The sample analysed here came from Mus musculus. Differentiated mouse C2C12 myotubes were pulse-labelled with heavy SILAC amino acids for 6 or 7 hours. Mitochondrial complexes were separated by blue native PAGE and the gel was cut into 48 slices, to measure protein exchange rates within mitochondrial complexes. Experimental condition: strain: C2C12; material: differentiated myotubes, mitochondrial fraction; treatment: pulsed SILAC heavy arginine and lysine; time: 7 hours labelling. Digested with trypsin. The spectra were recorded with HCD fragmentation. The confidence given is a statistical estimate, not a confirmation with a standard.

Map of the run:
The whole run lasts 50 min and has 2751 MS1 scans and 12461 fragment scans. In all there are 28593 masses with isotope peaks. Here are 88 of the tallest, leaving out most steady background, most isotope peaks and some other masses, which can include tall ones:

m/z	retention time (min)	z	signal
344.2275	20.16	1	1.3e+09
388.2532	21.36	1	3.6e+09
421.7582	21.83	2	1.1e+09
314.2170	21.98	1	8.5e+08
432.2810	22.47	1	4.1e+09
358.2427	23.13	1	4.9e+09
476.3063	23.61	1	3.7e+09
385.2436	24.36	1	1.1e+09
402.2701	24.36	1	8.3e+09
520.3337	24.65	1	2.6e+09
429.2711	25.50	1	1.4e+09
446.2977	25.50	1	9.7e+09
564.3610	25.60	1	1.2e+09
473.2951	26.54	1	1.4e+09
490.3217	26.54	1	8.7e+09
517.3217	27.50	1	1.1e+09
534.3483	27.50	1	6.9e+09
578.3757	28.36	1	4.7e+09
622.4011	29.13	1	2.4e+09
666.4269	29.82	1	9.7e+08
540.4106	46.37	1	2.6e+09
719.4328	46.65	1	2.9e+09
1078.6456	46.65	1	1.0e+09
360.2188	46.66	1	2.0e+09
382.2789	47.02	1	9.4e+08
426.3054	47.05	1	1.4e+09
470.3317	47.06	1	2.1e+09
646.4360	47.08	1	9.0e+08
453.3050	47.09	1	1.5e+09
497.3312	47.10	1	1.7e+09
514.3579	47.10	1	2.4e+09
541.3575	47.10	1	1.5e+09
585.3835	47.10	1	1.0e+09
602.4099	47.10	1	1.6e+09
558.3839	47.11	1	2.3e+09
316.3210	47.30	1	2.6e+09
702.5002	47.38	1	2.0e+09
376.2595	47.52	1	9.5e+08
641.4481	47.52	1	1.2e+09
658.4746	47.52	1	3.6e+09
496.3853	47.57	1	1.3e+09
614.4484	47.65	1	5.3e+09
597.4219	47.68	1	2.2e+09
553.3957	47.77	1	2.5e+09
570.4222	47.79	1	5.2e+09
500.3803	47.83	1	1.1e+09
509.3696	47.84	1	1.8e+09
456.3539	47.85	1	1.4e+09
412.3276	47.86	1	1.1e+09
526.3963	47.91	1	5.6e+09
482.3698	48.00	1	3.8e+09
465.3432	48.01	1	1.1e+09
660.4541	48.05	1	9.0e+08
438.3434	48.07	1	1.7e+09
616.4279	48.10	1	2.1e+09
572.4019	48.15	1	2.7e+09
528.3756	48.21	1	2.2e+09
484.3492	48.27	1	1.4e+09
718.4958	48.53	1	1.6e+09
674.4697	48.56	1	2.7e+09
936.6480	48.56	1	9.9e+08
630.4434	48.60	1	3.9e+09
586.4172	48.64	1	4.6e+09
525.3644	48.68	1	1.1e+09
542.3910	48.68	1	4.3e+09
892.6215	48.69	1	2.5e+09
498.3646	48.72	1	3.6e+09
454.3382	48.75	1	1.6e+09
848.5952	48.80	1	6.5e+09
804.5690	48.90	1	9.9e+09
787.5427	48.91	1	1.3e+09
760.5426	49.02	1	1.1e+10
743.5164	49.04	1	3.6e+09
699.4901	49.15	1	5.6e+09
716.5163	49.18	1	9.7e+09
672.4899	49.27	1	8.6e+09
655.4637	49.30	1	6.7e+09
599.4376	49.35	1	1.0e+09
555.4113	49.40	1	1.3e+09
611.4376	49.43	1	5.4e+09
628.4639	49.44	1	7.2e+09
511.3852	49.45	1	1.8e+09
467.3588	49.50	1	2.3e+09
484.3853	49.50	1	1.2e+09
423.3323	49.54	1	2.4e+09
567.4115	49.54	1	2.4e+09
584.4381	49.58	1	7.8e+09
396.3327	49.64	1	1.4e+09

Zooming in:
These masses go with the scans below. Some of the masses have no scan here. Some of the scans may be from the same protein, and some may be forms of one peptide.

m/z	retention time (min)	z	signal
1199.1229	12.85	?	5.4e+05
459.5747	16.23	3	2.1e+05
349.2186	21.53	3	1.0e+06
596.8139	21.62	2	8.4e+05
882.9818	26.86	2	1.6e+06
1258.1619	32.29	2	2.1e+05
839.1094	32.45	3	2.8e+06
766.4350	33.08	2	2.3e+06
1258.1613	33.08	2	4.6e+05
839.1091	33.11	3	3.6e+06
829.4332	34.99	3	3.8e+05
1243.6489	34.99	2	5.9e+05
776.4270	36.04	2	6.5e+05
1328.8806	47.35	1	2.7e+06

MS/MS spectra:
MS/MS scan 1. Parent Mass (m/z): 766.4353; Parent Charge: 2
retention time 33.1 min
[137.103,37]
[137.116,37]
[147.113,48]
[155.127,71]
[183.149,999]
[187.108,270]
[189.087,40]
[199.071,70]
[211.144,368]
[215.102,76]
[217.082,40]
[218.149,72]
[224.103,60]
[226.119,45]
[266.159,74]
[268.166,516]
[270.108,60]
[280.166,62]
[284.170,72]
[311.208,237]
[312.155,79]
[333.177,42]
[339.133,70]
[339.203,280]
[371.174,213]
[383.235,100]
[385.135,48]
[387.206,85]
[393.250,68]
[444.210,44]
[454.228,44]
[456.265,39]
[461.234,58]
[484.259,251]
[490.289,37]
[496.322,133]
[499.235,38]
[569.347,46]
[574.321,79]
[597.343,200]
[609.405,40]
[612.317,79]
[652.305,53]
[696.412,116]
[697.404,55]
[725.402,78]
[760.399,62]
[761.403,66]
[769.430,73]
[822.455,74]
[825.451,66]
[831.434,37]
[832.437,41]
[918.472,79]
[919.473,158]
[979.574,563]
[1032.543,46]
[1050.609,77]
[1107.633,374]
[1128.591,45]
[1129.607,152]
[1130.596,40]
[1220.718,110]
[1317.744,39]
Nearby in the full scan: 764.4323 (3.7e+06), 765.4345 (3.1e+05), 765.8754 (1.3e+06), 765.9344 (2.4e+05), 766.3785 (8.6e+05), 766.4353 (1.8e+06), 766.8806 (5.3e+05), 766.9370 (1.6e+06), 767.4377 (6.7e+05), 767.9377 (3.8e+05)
Peptide matches: {"DVPLGAPLC[Carbamidomethyl]IIVEK[Label:13C(6)15N(2)]": "confident"}
Annotation: y1-18 (137.12); y1 (155.13); a2 (187.11); b2 (215.10); GAP internal (226.12); y2-18 (266.16); PLG internal (268.17); y2 (284.17); b3 (312.16); PLGA internal (339.20); PLC[Carbamidomethyl] internal (371.17); y3 (383.24); LC[Carbamidomethyl]I internal (387.21); PLC[Carbamidomethyl]I internal (484.26); y8^2+ (490.29); y4 (496.32); PLC[Carbamidomethyl]II internal (597.34); y5 (609.41); PLC[Carbamidomethyl]IIV internal (696.41); y6 (769.43); y8 (979.57); y9 (1050.61); y10 (1107.63); y11 (1220.72)

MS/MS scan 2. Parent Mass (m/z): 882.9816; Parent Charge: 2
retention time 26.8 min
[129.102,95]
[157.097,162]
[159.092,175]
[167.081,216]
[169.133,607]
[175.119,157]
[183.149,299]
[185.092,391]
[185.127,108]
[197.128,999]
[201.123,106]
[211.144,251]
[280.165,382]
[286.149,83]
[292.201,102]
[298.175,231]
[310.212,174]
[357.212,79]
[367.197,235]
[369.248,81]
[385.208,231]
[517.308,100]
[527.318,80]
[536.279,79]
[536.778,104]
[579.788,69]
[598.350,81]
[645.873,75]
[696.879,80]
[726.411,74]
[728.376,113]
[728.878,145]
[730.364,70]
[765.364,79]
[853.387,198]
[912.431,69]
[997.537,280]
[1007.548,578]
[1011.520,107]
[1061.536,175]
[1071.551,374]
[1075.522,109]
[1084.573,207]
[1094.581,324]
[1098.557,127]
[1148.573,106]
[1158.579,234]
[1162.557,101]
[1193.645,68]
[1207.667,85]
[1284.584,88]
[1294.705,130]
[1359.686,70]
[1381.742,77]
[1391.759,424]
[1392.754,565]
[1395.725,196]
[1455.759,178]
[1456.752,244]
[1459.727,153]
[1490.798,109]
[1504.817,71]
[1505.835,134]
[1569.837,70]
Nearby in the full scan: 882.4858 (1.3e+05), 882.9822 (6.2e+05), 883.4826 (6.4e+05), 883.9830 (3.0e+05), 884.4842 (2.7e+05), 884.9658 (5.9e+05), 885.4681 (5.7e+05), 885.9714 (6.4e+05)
Peptide matches: {"VPLPSLSPTM[Oxidation]QAGTIAR[Label:13C(6)15N(4)]": "confident"}
Annotation: a2 (169.13); y1 (185.13); b2 (197.13); LPS-18 internal (280.17); b3-18 (292.20); LPS internal (298.18); b3 (310.21); y3 (369.25); PSLS internal (385.21); y5 (527.32); y10^2+ (536.28); y10^2+ iso1 (536.78); y11^2+ (579.79); y6 (598.35); y7 (726.41); y14^2+ (728.38); y14^2+ iso1 (728.88); y10-64 (1007.55); y10 (1071.55); y11-64 (1094.58); y11 (1158.58); y12-64 (1207.67); y14 (1455.76); y14 iso1 (1456.75)

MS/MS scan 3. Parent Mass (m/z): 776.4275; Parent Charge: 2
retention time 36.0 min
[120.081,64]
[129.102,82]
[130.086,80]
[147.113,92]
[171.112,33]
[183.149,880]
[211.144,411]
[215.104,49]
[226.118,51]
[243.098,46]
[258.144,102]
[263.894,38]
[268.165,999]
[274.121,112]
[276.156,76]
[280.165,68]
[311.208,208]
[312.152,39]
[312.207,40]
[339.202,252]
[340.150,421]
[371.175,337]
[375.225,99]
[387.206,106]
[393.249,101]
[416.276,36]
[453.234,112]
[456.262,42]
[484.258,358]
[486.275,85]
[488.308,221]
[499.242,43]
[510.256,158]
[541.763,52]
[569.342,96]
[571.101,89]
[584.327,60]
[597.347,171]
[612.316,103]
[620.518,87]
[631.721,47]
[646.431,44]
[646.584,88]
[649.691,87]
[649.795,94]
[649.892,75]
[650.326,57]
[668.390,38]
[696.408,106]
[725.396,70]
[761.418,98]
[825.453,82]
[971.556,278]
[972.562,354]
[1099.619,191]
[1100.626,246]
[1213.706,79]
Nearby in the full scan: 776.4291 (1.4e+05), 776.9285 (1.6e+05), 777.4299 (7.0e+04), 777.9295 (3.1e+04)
Peptide matches: {"[Formyl]-DVPLGAPLC[Carbamidomethyl]IIVEK": "fairly confident"}
Annotation: y1-18 (129.10); y1-17 (130.09); y1 (147.11); a2 (215.10); GAP internal (226.12); b2 (243.10); y2-18 (258.14); PLG internal (268.17); y2 (276.16); a3 (312.15); PLGA internal (339.20); b3 (340.15); PLC[Carbamidomethyl] internal (371.18); y3 (375.23); LC[Carbamidomethyl]I internal (387.21); b4 (453.23); PLC[Carbamidomethyl]I internal (484.26); C[Carbamidomethyl]IIV internal (486.28); y4 (488.31); b5 (510.26); PLC[Carbamidomethyl]II internal (597.35); y13-17^2+ (696.41); y6 (761.42); y8 (971.56); y10 (1099.62); y10 iso1 (1100.63)

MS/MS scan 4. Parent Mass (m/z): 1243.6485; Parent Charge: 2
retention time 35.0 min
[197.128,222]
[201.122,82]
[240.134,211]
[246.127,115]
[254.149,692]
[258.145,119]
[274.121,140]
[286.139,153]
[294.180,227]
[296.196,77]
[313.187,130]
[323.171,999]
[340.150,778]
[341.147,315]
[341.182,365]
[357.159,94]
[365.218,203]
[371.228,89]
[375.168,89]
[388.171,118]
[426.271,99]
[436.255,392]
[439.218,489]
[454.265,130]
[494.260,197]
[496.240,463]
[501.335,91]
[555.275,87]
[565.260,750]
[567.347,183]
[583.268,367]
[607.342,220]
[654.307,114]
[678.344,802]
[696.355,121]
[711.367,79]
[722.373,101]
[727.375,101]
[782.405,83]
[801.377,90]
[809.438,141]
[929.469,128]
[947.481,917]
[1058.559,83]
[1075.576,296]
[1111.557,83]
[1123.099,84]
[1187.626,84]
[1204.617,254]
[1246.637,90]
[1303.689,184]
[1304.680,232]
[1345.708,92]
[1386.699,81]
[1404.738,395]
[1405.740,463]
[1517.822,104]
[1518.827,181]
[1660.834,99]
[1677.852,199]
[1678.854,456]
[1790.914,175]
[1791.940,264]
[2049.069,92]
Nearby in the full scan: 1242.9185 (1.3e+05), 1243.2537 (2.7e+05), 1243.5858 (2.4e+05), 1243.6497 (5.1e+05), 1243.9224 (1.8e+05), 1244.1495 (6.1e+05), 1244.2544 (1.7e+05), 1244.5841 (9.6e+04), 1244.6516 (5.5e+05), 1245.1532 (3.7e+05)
Peptide matches: {"[Formyl]-DVPVGSIIC[Carbamidomethyl]ITVEKPQDIEAFK": "fairly confident"}
Annotation: VP internal (197.13); SI internal (201.12); EK-18 internal (240.13); IC[Carbamidomethyl]-28 internal (246.13); PVG internal (254.15); EK internal (258.15); IC[Carbamidomethyl] internal (274.12); y2 (294.18); VPV internal (296.20); b3 (340.15); PQD internal (341.15); PVGS internal (341.18); C[Carbamidomethyl]IT-18 internal (357.16); y3 (365.22); GSII internal (371.23); C[Carbamidomethyl]IT internal (375.17); b4 (439.22); VEKP internal (454.27); y4 (494.26); b5 (496.24); a6 (555.28); b6-18 (565.26); PVGSII internal (567.35); b6 (583.27); y5 (607.34); PQDIEA internal (654.31); b7-18 (678.34); b7 (696.36); y6 (722.37); b8 (809.44); y8-18 (929.47); y8 (947.48); y9-17 (1058.56); y9 (1075.58); y10 (1204.62); y11 (1303.69); y12 (1404.74); y12 iso1 (1405.74); y13 (1517.82); y13 iso1 (1518.83); y14-17 (1660.83); y14 (1677.85); y15 (1790.91)

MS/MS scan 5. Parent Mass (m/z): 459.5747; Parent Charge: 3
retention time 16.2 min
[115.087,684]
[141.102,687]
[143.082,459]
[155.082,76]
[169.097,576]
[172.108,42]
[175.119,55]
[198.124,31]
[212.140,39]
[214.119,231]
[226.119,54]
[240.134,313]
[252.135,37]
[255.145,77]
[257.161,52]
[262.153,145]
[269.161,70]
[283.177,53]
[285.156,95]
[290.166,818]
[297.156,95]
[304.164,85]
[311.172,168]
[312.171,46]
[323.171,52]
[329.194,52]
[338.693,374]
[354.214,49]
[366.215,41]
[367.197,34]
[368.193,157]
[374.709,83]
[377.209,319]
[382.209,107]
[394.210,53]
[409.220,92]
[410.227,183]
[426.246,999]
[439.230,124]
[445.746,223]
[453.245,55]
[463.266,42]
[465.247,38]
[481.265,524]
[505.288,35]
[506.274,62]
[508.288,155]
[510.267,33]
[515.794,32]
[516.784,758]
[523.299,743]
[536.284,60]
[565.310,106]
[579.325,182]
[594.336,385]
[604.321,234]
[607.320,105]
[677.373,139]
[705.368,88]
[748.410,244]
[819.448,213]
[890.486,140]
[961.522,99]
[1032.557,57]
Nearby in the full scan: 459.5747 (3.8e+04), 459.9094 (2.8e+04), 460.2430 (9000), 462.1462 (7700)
Peptide matches: {"[Carbamidomethyl]-AAPAAAAAMAPPGPR": "tentative", "AAPAAAAAM[Carbamidomethyl]APPGPR": "doubtful"}
Localization is not certain.
Annotation, assuming the first: a2 (172.11); y1 (175.12); AAA internal (214.12); APA internal (240.13); PPG internal (252.14); y2-17 (255.15); y5^2+ (262.15); a3 (269.16); AAAA internal (285.16); b3 (297.16); APAA internal (311.17); APPG internal (323.17); y3 (329.19); b4 (368.19); PAAAA internal (382.21); y4-17 (409.22); y4 (426.25); b5 (439.23); PAAAAA internal (453.25); y5-17 (506.27); b6 (510.27); y5 (523.30); y6 (594.34)

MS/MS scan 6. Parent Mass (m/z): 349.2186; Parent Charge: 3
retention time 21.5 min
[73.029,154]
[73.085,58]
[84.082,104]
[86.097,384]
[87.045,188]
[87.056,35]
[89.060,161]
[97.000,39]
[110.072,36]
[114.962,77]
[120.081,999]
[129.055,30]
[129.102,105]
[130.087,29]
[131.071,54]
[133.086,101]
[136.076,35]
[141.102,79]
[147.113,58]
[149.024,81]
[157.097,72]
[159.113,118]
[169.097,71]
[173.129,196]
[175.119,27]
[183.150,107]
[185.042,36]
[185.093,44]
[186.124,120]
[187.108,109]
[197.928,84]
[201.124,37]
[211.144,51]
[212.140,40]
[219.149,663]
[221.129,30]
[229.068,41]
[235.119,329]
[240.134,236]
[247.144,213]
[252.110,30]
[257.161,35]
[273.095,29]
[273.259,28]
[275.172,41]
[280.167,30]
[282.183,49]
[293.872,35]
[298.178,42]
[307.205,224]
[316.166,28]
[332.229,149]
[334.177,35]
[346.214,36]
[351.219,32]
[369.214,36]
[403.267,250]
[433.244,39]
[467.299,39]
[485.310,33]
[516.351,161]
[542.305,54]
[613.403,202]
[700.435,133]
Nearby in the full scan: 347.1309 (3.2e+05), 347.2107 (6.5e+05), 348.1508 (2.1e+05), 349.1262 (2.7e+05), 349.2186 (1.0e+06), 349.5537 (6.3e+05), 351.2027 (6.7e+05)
Peptide matches: {"VFVSPLAK[Carbamidomethyl]K": "fairly confident"}
Annotation: K-17 immonium (84.08); L/I immonium (86.10); F immonium (120.08); y1-18 (129.10); y1-17 (130.09); y1 (147.11); SP-28 internal (157.10); VS-28 internal (159.11); VS-18 internal (169.10); PL-28 internal (183.15); SP internal (185.09); VS internal (187.11); PL internal (211.14); a2 (219.15); b2 (247.14); AK[Carbamidomethyl] internal (257.16); SPL-18 internal (280.17); PLA internal (282.18); SPL internal (298.18); y5^2+ (307.21); FVS-18 internal (316.17); y2 (332.23); FVS internal (334.18); b3 (346.21); SPLA internal (369.21); y3 (403.27); b4 (433.24); PLAK[Carbamidomethyl] internal (467.30); y4 (516.35); y5 (613.40); y6 (700.44)

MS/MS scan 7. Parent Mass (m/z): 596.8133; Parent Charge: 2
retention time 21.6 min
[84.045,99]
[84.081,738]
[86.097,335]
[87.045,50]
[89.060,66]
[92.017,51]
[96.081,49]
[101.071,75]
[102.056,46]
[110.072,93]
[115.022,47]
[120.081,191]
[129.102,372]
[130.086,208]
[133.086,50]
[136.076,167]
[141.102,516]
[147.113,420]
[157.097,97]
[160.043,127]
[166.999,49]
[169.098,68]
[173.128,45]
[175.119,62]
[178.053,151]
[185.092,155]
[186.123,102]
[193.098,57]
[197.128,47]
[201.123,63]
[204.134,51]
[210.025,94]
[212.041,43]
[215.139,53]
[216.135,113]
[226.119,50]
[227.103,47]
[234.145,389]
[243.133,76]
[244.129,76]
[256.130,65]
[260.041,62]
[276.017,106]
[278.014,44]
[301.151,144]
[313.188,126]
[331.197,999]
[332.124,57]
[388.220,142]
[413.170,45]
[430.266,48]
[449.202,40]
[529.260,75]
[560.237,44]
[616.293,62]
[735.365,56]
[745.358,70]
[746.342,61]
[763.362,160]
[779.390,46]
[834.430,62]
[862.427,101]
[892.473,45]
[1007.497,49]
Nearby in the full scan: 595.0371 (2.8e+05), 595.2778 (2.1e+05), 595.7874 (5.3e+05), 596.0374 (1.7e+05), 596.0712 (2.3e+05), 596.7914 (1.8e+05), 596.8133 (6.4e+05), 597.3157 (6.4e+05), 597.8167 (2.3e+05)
Peptide matches: {"[Carbamidomethyl]-KDIDSFVPSK": "leaning", "K[Carbamidomethyl]DIDSFVPSK": "doubtful"}
Localization is not certain.
Annotation, assuming the first: K-17 immonium (84.08); L/I immonium (86.10); F immonium (120.08); y1-18 (129.10); y1-17 (130.09); y1 (147.11); PS-28 internal (157.10); PS internal (185.09); b1 (186.12); VP internal (197.13); y2-18 (216.14); y2 (234.15); b2 (301.15); y3-18 (313.19); y3 (331.20); y4 (430.27); DSFV internal (449.20); b4 (529.26); b5 (616.29); a6 (735.37); b6-18 (745.36); b6-17 (746.34); b6 (763.36); y7 (779.39); a7 (834.43); b7 (862.43); y8 (892.47); y9 (1007.50)

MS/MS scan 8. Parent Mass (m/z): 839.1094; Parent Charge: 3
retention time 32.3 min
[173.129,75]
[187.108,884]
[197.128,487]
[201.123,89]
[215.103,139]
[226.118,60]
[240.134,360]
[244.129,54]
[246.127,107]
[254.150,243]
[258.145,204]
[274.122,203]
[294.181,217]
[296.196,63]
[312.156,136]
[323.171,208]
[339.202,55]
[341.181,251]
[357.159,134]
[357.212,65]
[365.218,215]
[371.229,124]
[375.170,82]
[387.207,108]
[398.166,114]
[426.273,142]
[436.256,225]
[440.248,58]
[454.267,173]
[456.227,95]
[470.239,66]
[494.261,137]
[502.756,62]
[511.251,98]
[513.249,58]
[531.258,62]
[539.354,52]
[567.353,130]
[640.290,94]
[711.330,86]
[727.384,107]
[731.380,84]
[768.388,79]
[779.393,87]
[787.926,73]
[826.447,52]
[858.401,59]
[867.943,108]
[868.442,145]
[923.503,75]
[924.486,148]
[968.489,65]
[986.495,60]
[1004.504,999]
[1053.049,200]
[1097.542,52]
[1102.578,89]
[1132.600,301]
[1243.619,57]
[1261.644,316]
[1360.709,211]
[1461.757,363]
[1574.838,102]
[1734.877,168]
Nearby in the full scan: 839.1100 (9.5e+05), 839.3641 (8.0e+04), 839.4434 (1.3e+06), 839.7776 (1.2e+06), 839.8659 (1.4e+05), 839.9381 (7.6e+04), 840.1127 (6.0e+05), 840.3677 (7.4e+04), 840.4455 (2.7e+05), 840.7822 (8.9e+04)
Against scan 4, the neutral mass is about 29.02 Da heavier. The peaks in common include that scan's y2, y3 and y4.
Peptide matches: {"DVPVGSIIC[Carbamidomethyl]ITVEKPQD[Carbamidomethyl]IEAFK": "leaning"}
Annotation: SI-28 internal (173.13); a2 (187.11); VP internal (197.13); SI internal (201.12); b2 (215.10); PQ internal (226.12); EK-18 internal (240.13); VGS internal (244.13); IC[Carbamidomethyl]-28 internal (246.13); PVG internal (254.15); EK internal (258.15); IC[Carbamidomethyl] internal (274.12); y2 (294.18); VPV internal (296.20); b3 (312.16); VEK-18 internal (339.20); PVGS internal (341.18); C[Carbamidomethyl]IT-18 internal (357.16); VEK internal (357.21); y3 (365.22); GSII internal (371.23); C[Carbamidomethyl]IT internal (375.17); IIC[Carbamidomethyl] internal (387.21); PQD[Carbamidomethyl] internal (398.17); VEKP internal (454.27); y4 (494.26); y8^2+ (502.76); PQD[Carbamidomethyl]I internal (511.25); PVGSII internal (567.35); PQD[Carbamidomethyl]IE internal (640.29); PQD[Carbamidomethyl]IEA internal (711.33); y12^2+ (731.38); y6 (779.39); y13^2+ (787.93); y14^2+ (867.94); y14^2+ iso1 (868.44); y15^2+ (924.49); y8-18 (986.50); y8 (1004.50); y18^2+ (1053.05); y19^2+ (1102.58); y9 (1132.60); y10-18 (1243.62); y10 (1261.64); y11 (1360.71); y12 (1461.76); y13 (1574.84); y14 (1734.88)

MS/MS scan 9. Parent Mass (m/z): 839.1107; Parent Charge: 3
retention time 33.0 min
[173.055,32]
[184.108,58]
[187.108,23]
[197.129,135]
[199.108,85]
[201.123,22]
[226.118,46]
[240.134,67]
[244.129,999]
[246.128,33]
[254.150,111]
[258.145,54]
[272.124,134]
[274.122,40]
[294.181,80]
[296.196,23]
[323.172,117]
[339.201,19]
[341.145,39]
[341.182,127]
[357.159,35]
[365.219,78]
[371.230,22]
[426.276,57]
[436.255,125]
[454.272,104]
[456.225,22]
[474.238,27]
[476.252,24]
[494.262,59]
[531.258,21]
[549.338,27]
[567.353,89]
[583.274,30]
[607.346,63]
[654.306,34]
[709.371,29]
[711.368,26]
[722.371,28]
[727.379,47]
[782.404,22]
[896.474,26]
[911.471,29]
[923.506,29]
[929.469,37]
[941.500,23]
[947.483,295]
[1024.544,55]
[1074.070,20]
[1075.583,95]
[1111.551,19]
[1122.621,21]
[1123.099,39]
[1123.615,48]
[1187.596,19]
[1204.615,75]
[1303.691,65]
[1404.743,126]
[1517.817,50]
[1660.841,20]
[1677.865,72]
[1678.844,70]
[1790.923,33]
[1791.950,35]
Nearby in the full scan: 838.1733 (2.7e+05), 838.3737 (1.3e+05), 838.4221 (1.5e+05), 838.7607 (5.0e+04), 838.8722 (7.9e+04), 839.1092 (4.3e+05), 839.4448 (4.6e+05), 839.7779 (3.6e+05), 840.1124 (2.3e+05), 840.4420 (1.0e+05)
Peptide matches: {"D[Carbamidomethyl]VPVGSIIC[Carbamidomethyl]ITVEKPQDIEAFK": "tentative", "[Carbamidomethyl]-DVPVGSIIC[Carbamidomethyl]ITVEKPQDIEAFK": "tentative"}
Localization is not certain.
Annotation, assuming the first: VP internal (197.13); SI internal (201.12); PQ internal (226.12); EK-18 internal (240.13); a2 (244.13); IC[Carbamidomethyl]-28 internal (246.13); PVG internal (254.15); EK internal (258.15); b2 (272.12); IC[Carbamidomethyl] internal (274.12); y2 (294.18); VPV internal (296.20); PQD internal (341.15); a3 (341.18); y3 (365.22); GSII internal (371.23); y8^2+ (474.24); y4-18 (476.25); y4 (494.26); PVGSII internal (567.35); PQDIE internal (583.27); y5 (607.35); PQDIEA internal (654.31); y6 (722.37); y8-18 (929.47); y8 (947.48); y18^2+ (1024.54); y19^2+ (1074.07); y9 (1075.58); b20^2+ (1111.55); y20^2+ (1122.62); y10-17 (1187.60); y10 (1204.62); y11 (1303.69); y12 (1404.74); y13 (1517.82); y14-17 (1660.84); y14 (1677.87); y15 (1790.92)

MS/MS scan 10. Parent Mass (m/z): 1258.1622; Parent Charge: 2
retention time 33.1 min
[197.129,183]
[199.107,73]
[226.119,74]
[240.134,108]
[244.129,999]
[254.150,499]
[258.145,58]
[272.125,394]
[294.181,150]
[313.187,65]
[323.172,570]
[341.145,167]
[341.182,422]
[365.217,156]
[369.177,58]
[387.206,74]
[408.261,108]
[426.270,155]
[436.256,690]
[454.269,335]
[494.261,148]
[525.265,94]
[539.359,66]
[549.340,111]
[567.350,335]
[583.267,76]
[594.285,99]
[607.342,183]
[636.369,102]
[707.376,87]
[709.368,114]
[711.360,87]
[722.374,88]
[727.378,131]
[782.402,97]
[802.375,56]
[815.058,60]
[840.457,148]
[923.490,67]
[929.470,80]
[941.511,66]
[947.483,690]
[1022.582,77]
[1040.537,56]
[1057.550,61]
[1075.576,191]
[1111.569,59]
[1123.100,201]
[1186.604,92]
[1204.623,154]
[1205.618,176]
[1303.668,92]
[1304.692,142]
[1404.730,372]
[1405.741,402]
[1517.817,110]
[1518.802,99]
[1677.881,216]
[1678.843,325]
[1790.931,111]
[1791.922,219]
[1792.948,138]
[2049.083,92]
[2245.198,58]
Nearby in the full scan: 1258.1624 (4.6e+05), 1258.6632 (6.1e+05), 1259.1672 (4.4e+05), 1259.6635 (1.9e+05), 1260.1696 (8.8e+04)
Against scan 4, the neutral mass is about 29.03 Da heavier. Shared peaks include scan 4's y6, y8, y9, y10, y11, y12, y13 and y15. Moved by the same mass: that scan's b3 to 369.18, b5 to 525.27.
Peptide matches: {"D[Carbamidomethyl]VPVGSIIC[Carbamidomethyl]ITVEKPQDIEAFK": "tentative", "[Carbamidomethyl]-DVPVGSIIC[Carbamidomethyl]ITVEKPQDIEAFK": "doubtful"}
Localization is not certain.
Annotation, assuming the first: VP internal (197.13); PQ internal (226.12); EK-18 internal (240.13); a2 (244.13); PVG internal (254.15); EK internal (258.15); b2 (272.13); y2 (294.18); PQD internal (341.15); a3 (341.18); y3 (365.22); b3 (369.18); IIC[Carbamidomethyl] internal (387.21); y4 (494.26); b5 (525.27); PVGSII internal (567.35); PQDIE internal (583.27); b6-18 (594.29); y5 (607.34); b7-18 (707.38); y6 (722.37); y8-18 (929.47); y8 (947.48); y9-18 (1057.55); y9 (1075.58); b10 (1111.57); y10-18 (1186.60); y10 (1204.62); y10 iso1 (1205.62); y11 (1303.67); y12 (1404.73); y12 iso1 (1405.74); y13 (1517.82); y15 (1790.93); y15 iso1 (1791.92)

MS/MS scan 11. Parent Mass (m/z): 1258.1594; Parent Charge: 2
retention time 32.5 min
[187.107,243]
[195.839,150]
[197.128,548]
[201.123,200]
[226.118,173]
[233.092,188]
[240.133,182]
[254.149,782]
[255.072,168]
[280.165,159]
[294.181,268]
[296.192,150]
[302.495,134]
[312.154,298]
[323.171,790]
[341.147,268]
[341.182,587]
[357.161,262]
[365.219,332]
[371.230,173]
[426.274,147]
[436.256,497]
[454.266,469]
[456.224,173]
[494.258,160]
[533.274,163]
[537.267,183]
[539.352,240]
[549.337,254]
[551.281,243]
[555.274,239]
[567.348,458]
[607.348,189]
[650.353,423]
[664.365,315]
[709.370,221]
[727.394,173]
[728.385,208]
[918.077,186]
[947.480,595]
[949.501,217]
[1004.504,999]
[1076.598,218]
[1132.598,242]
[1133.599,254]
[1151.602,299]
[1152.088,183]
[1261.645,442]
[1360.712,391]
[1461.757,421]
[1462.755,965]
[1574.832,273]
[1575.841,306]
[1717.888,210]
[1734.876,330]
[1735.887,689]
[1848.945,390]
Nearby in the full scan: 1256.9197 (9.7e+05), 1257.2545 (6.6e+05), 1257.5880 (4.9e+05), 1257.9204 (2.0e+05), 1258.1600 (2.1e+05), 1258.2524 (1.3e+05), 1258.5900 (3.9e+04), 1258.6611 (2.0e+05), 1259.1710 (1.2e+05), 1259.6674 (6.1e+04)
Peptide matches: {"DVPVGSIIC[Carbamidomethyl]ITVEKPQDIE[Carbamidomethyl]AFK": "leaning", "DVPVGSIIC[Carbamidomethyl]ITVEKPQD[Carbamidomethyl]IEAFK": "doubtful"}
Localization is not certain.
Annotation, assuming the first: a2 (187.11); PVG internal (254.15); y2 (294.18); b3 (312.15); PQD internal (341.15); PVGS internal (341.18); y3 (365.22); GSII internal (371.23); VEKP internal (454.27); y4-18 (533.27); b6-18 (537.27); y4 (551.28); b6 (555.27); PVGSII internal (567.35); b7-18 (650.35); y5 (664.37); y8 (1004.50); y9 (1132.60); y9 iso1 (1133.60); y10 (1261.65); y11 (1360.71); y12 (1461.76); y13 (1574.83); y13 iso1 (1575.84); y14 (1734.88)

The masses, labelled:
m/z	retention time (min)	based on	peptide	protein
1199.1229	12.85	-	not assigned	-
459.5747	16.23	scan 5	[Carbamidomethyl]-AAPAAAAAMAPPGPR (uncertain)	Dlat, if the peptide is right
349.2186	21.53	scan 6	VFVSPLAK[Carbamidomethyl]K	Dlat
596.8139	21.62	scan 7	[Carbamidomethyl]-KDIDSFVPSK (site uncertain)	Dlat
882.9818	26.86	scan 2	VPLPSLSPTM[Oxidation]QAGTIAR[Label:13C(6)15N(4)]	Dlat
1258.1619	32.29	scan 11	DVPVGSIIC[Carbamidomethyl]ITVEKPQDIE[Carbamidomethyl]AFK (uncertain)	Dlat, if the peptide is right
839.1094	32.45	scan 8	DVPVGSIIC[Carbamidomethyl]ITVEKPQD[Carbamidomethyl]IEAFK (uncertain)	Dlat, if the peptide is right
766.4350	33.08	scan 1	DVPLGAPLC[Carbamidomethyl]IIVEK[Label:13C(6)15N(2)]	Dlat
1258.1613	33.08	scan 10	D[Carbamidomethyl]VPVGSIIC[Carbamidomethyl]ITVEKPQDIEAFK (uncertain)	Dlat, if the peptide is right
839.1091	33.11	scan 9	D[Carbamidomethyl]VPVGSIIC[Carbamidomethyl]ITVEKPQDIEAFK (site uncertain)	Dlat
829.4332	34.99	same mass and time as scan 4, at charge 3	[Formyl]-DVPVGSIIC[Carbamidomethyl]ITVEKPQDIEAFK	Dlat
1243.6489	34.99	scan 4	[Formyl]-DVPVGSIIC[Carbamidomethyl]ITVEKPQDIEAFK	Dlat
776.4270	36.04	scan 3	[Formyl]-DVPLGAPLC[Carbamidomethyl]IIVEK	Dlat
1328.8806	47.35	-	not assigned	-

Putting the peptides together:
- Scans 1, 2, 3, 4, 6, 7 and 9: 5 peptides of Dihydrolipoyllysine-residue acetyltransferase component of pyruvate dehydrogenase complex, mitochondrial (Dlat, Q8BMF4). These scans cover residues 93-109, 155-176, 282-295, 350-358 and 382-391 of its 642 residues. Scans 5, 8, 10 and 11 may belong here too.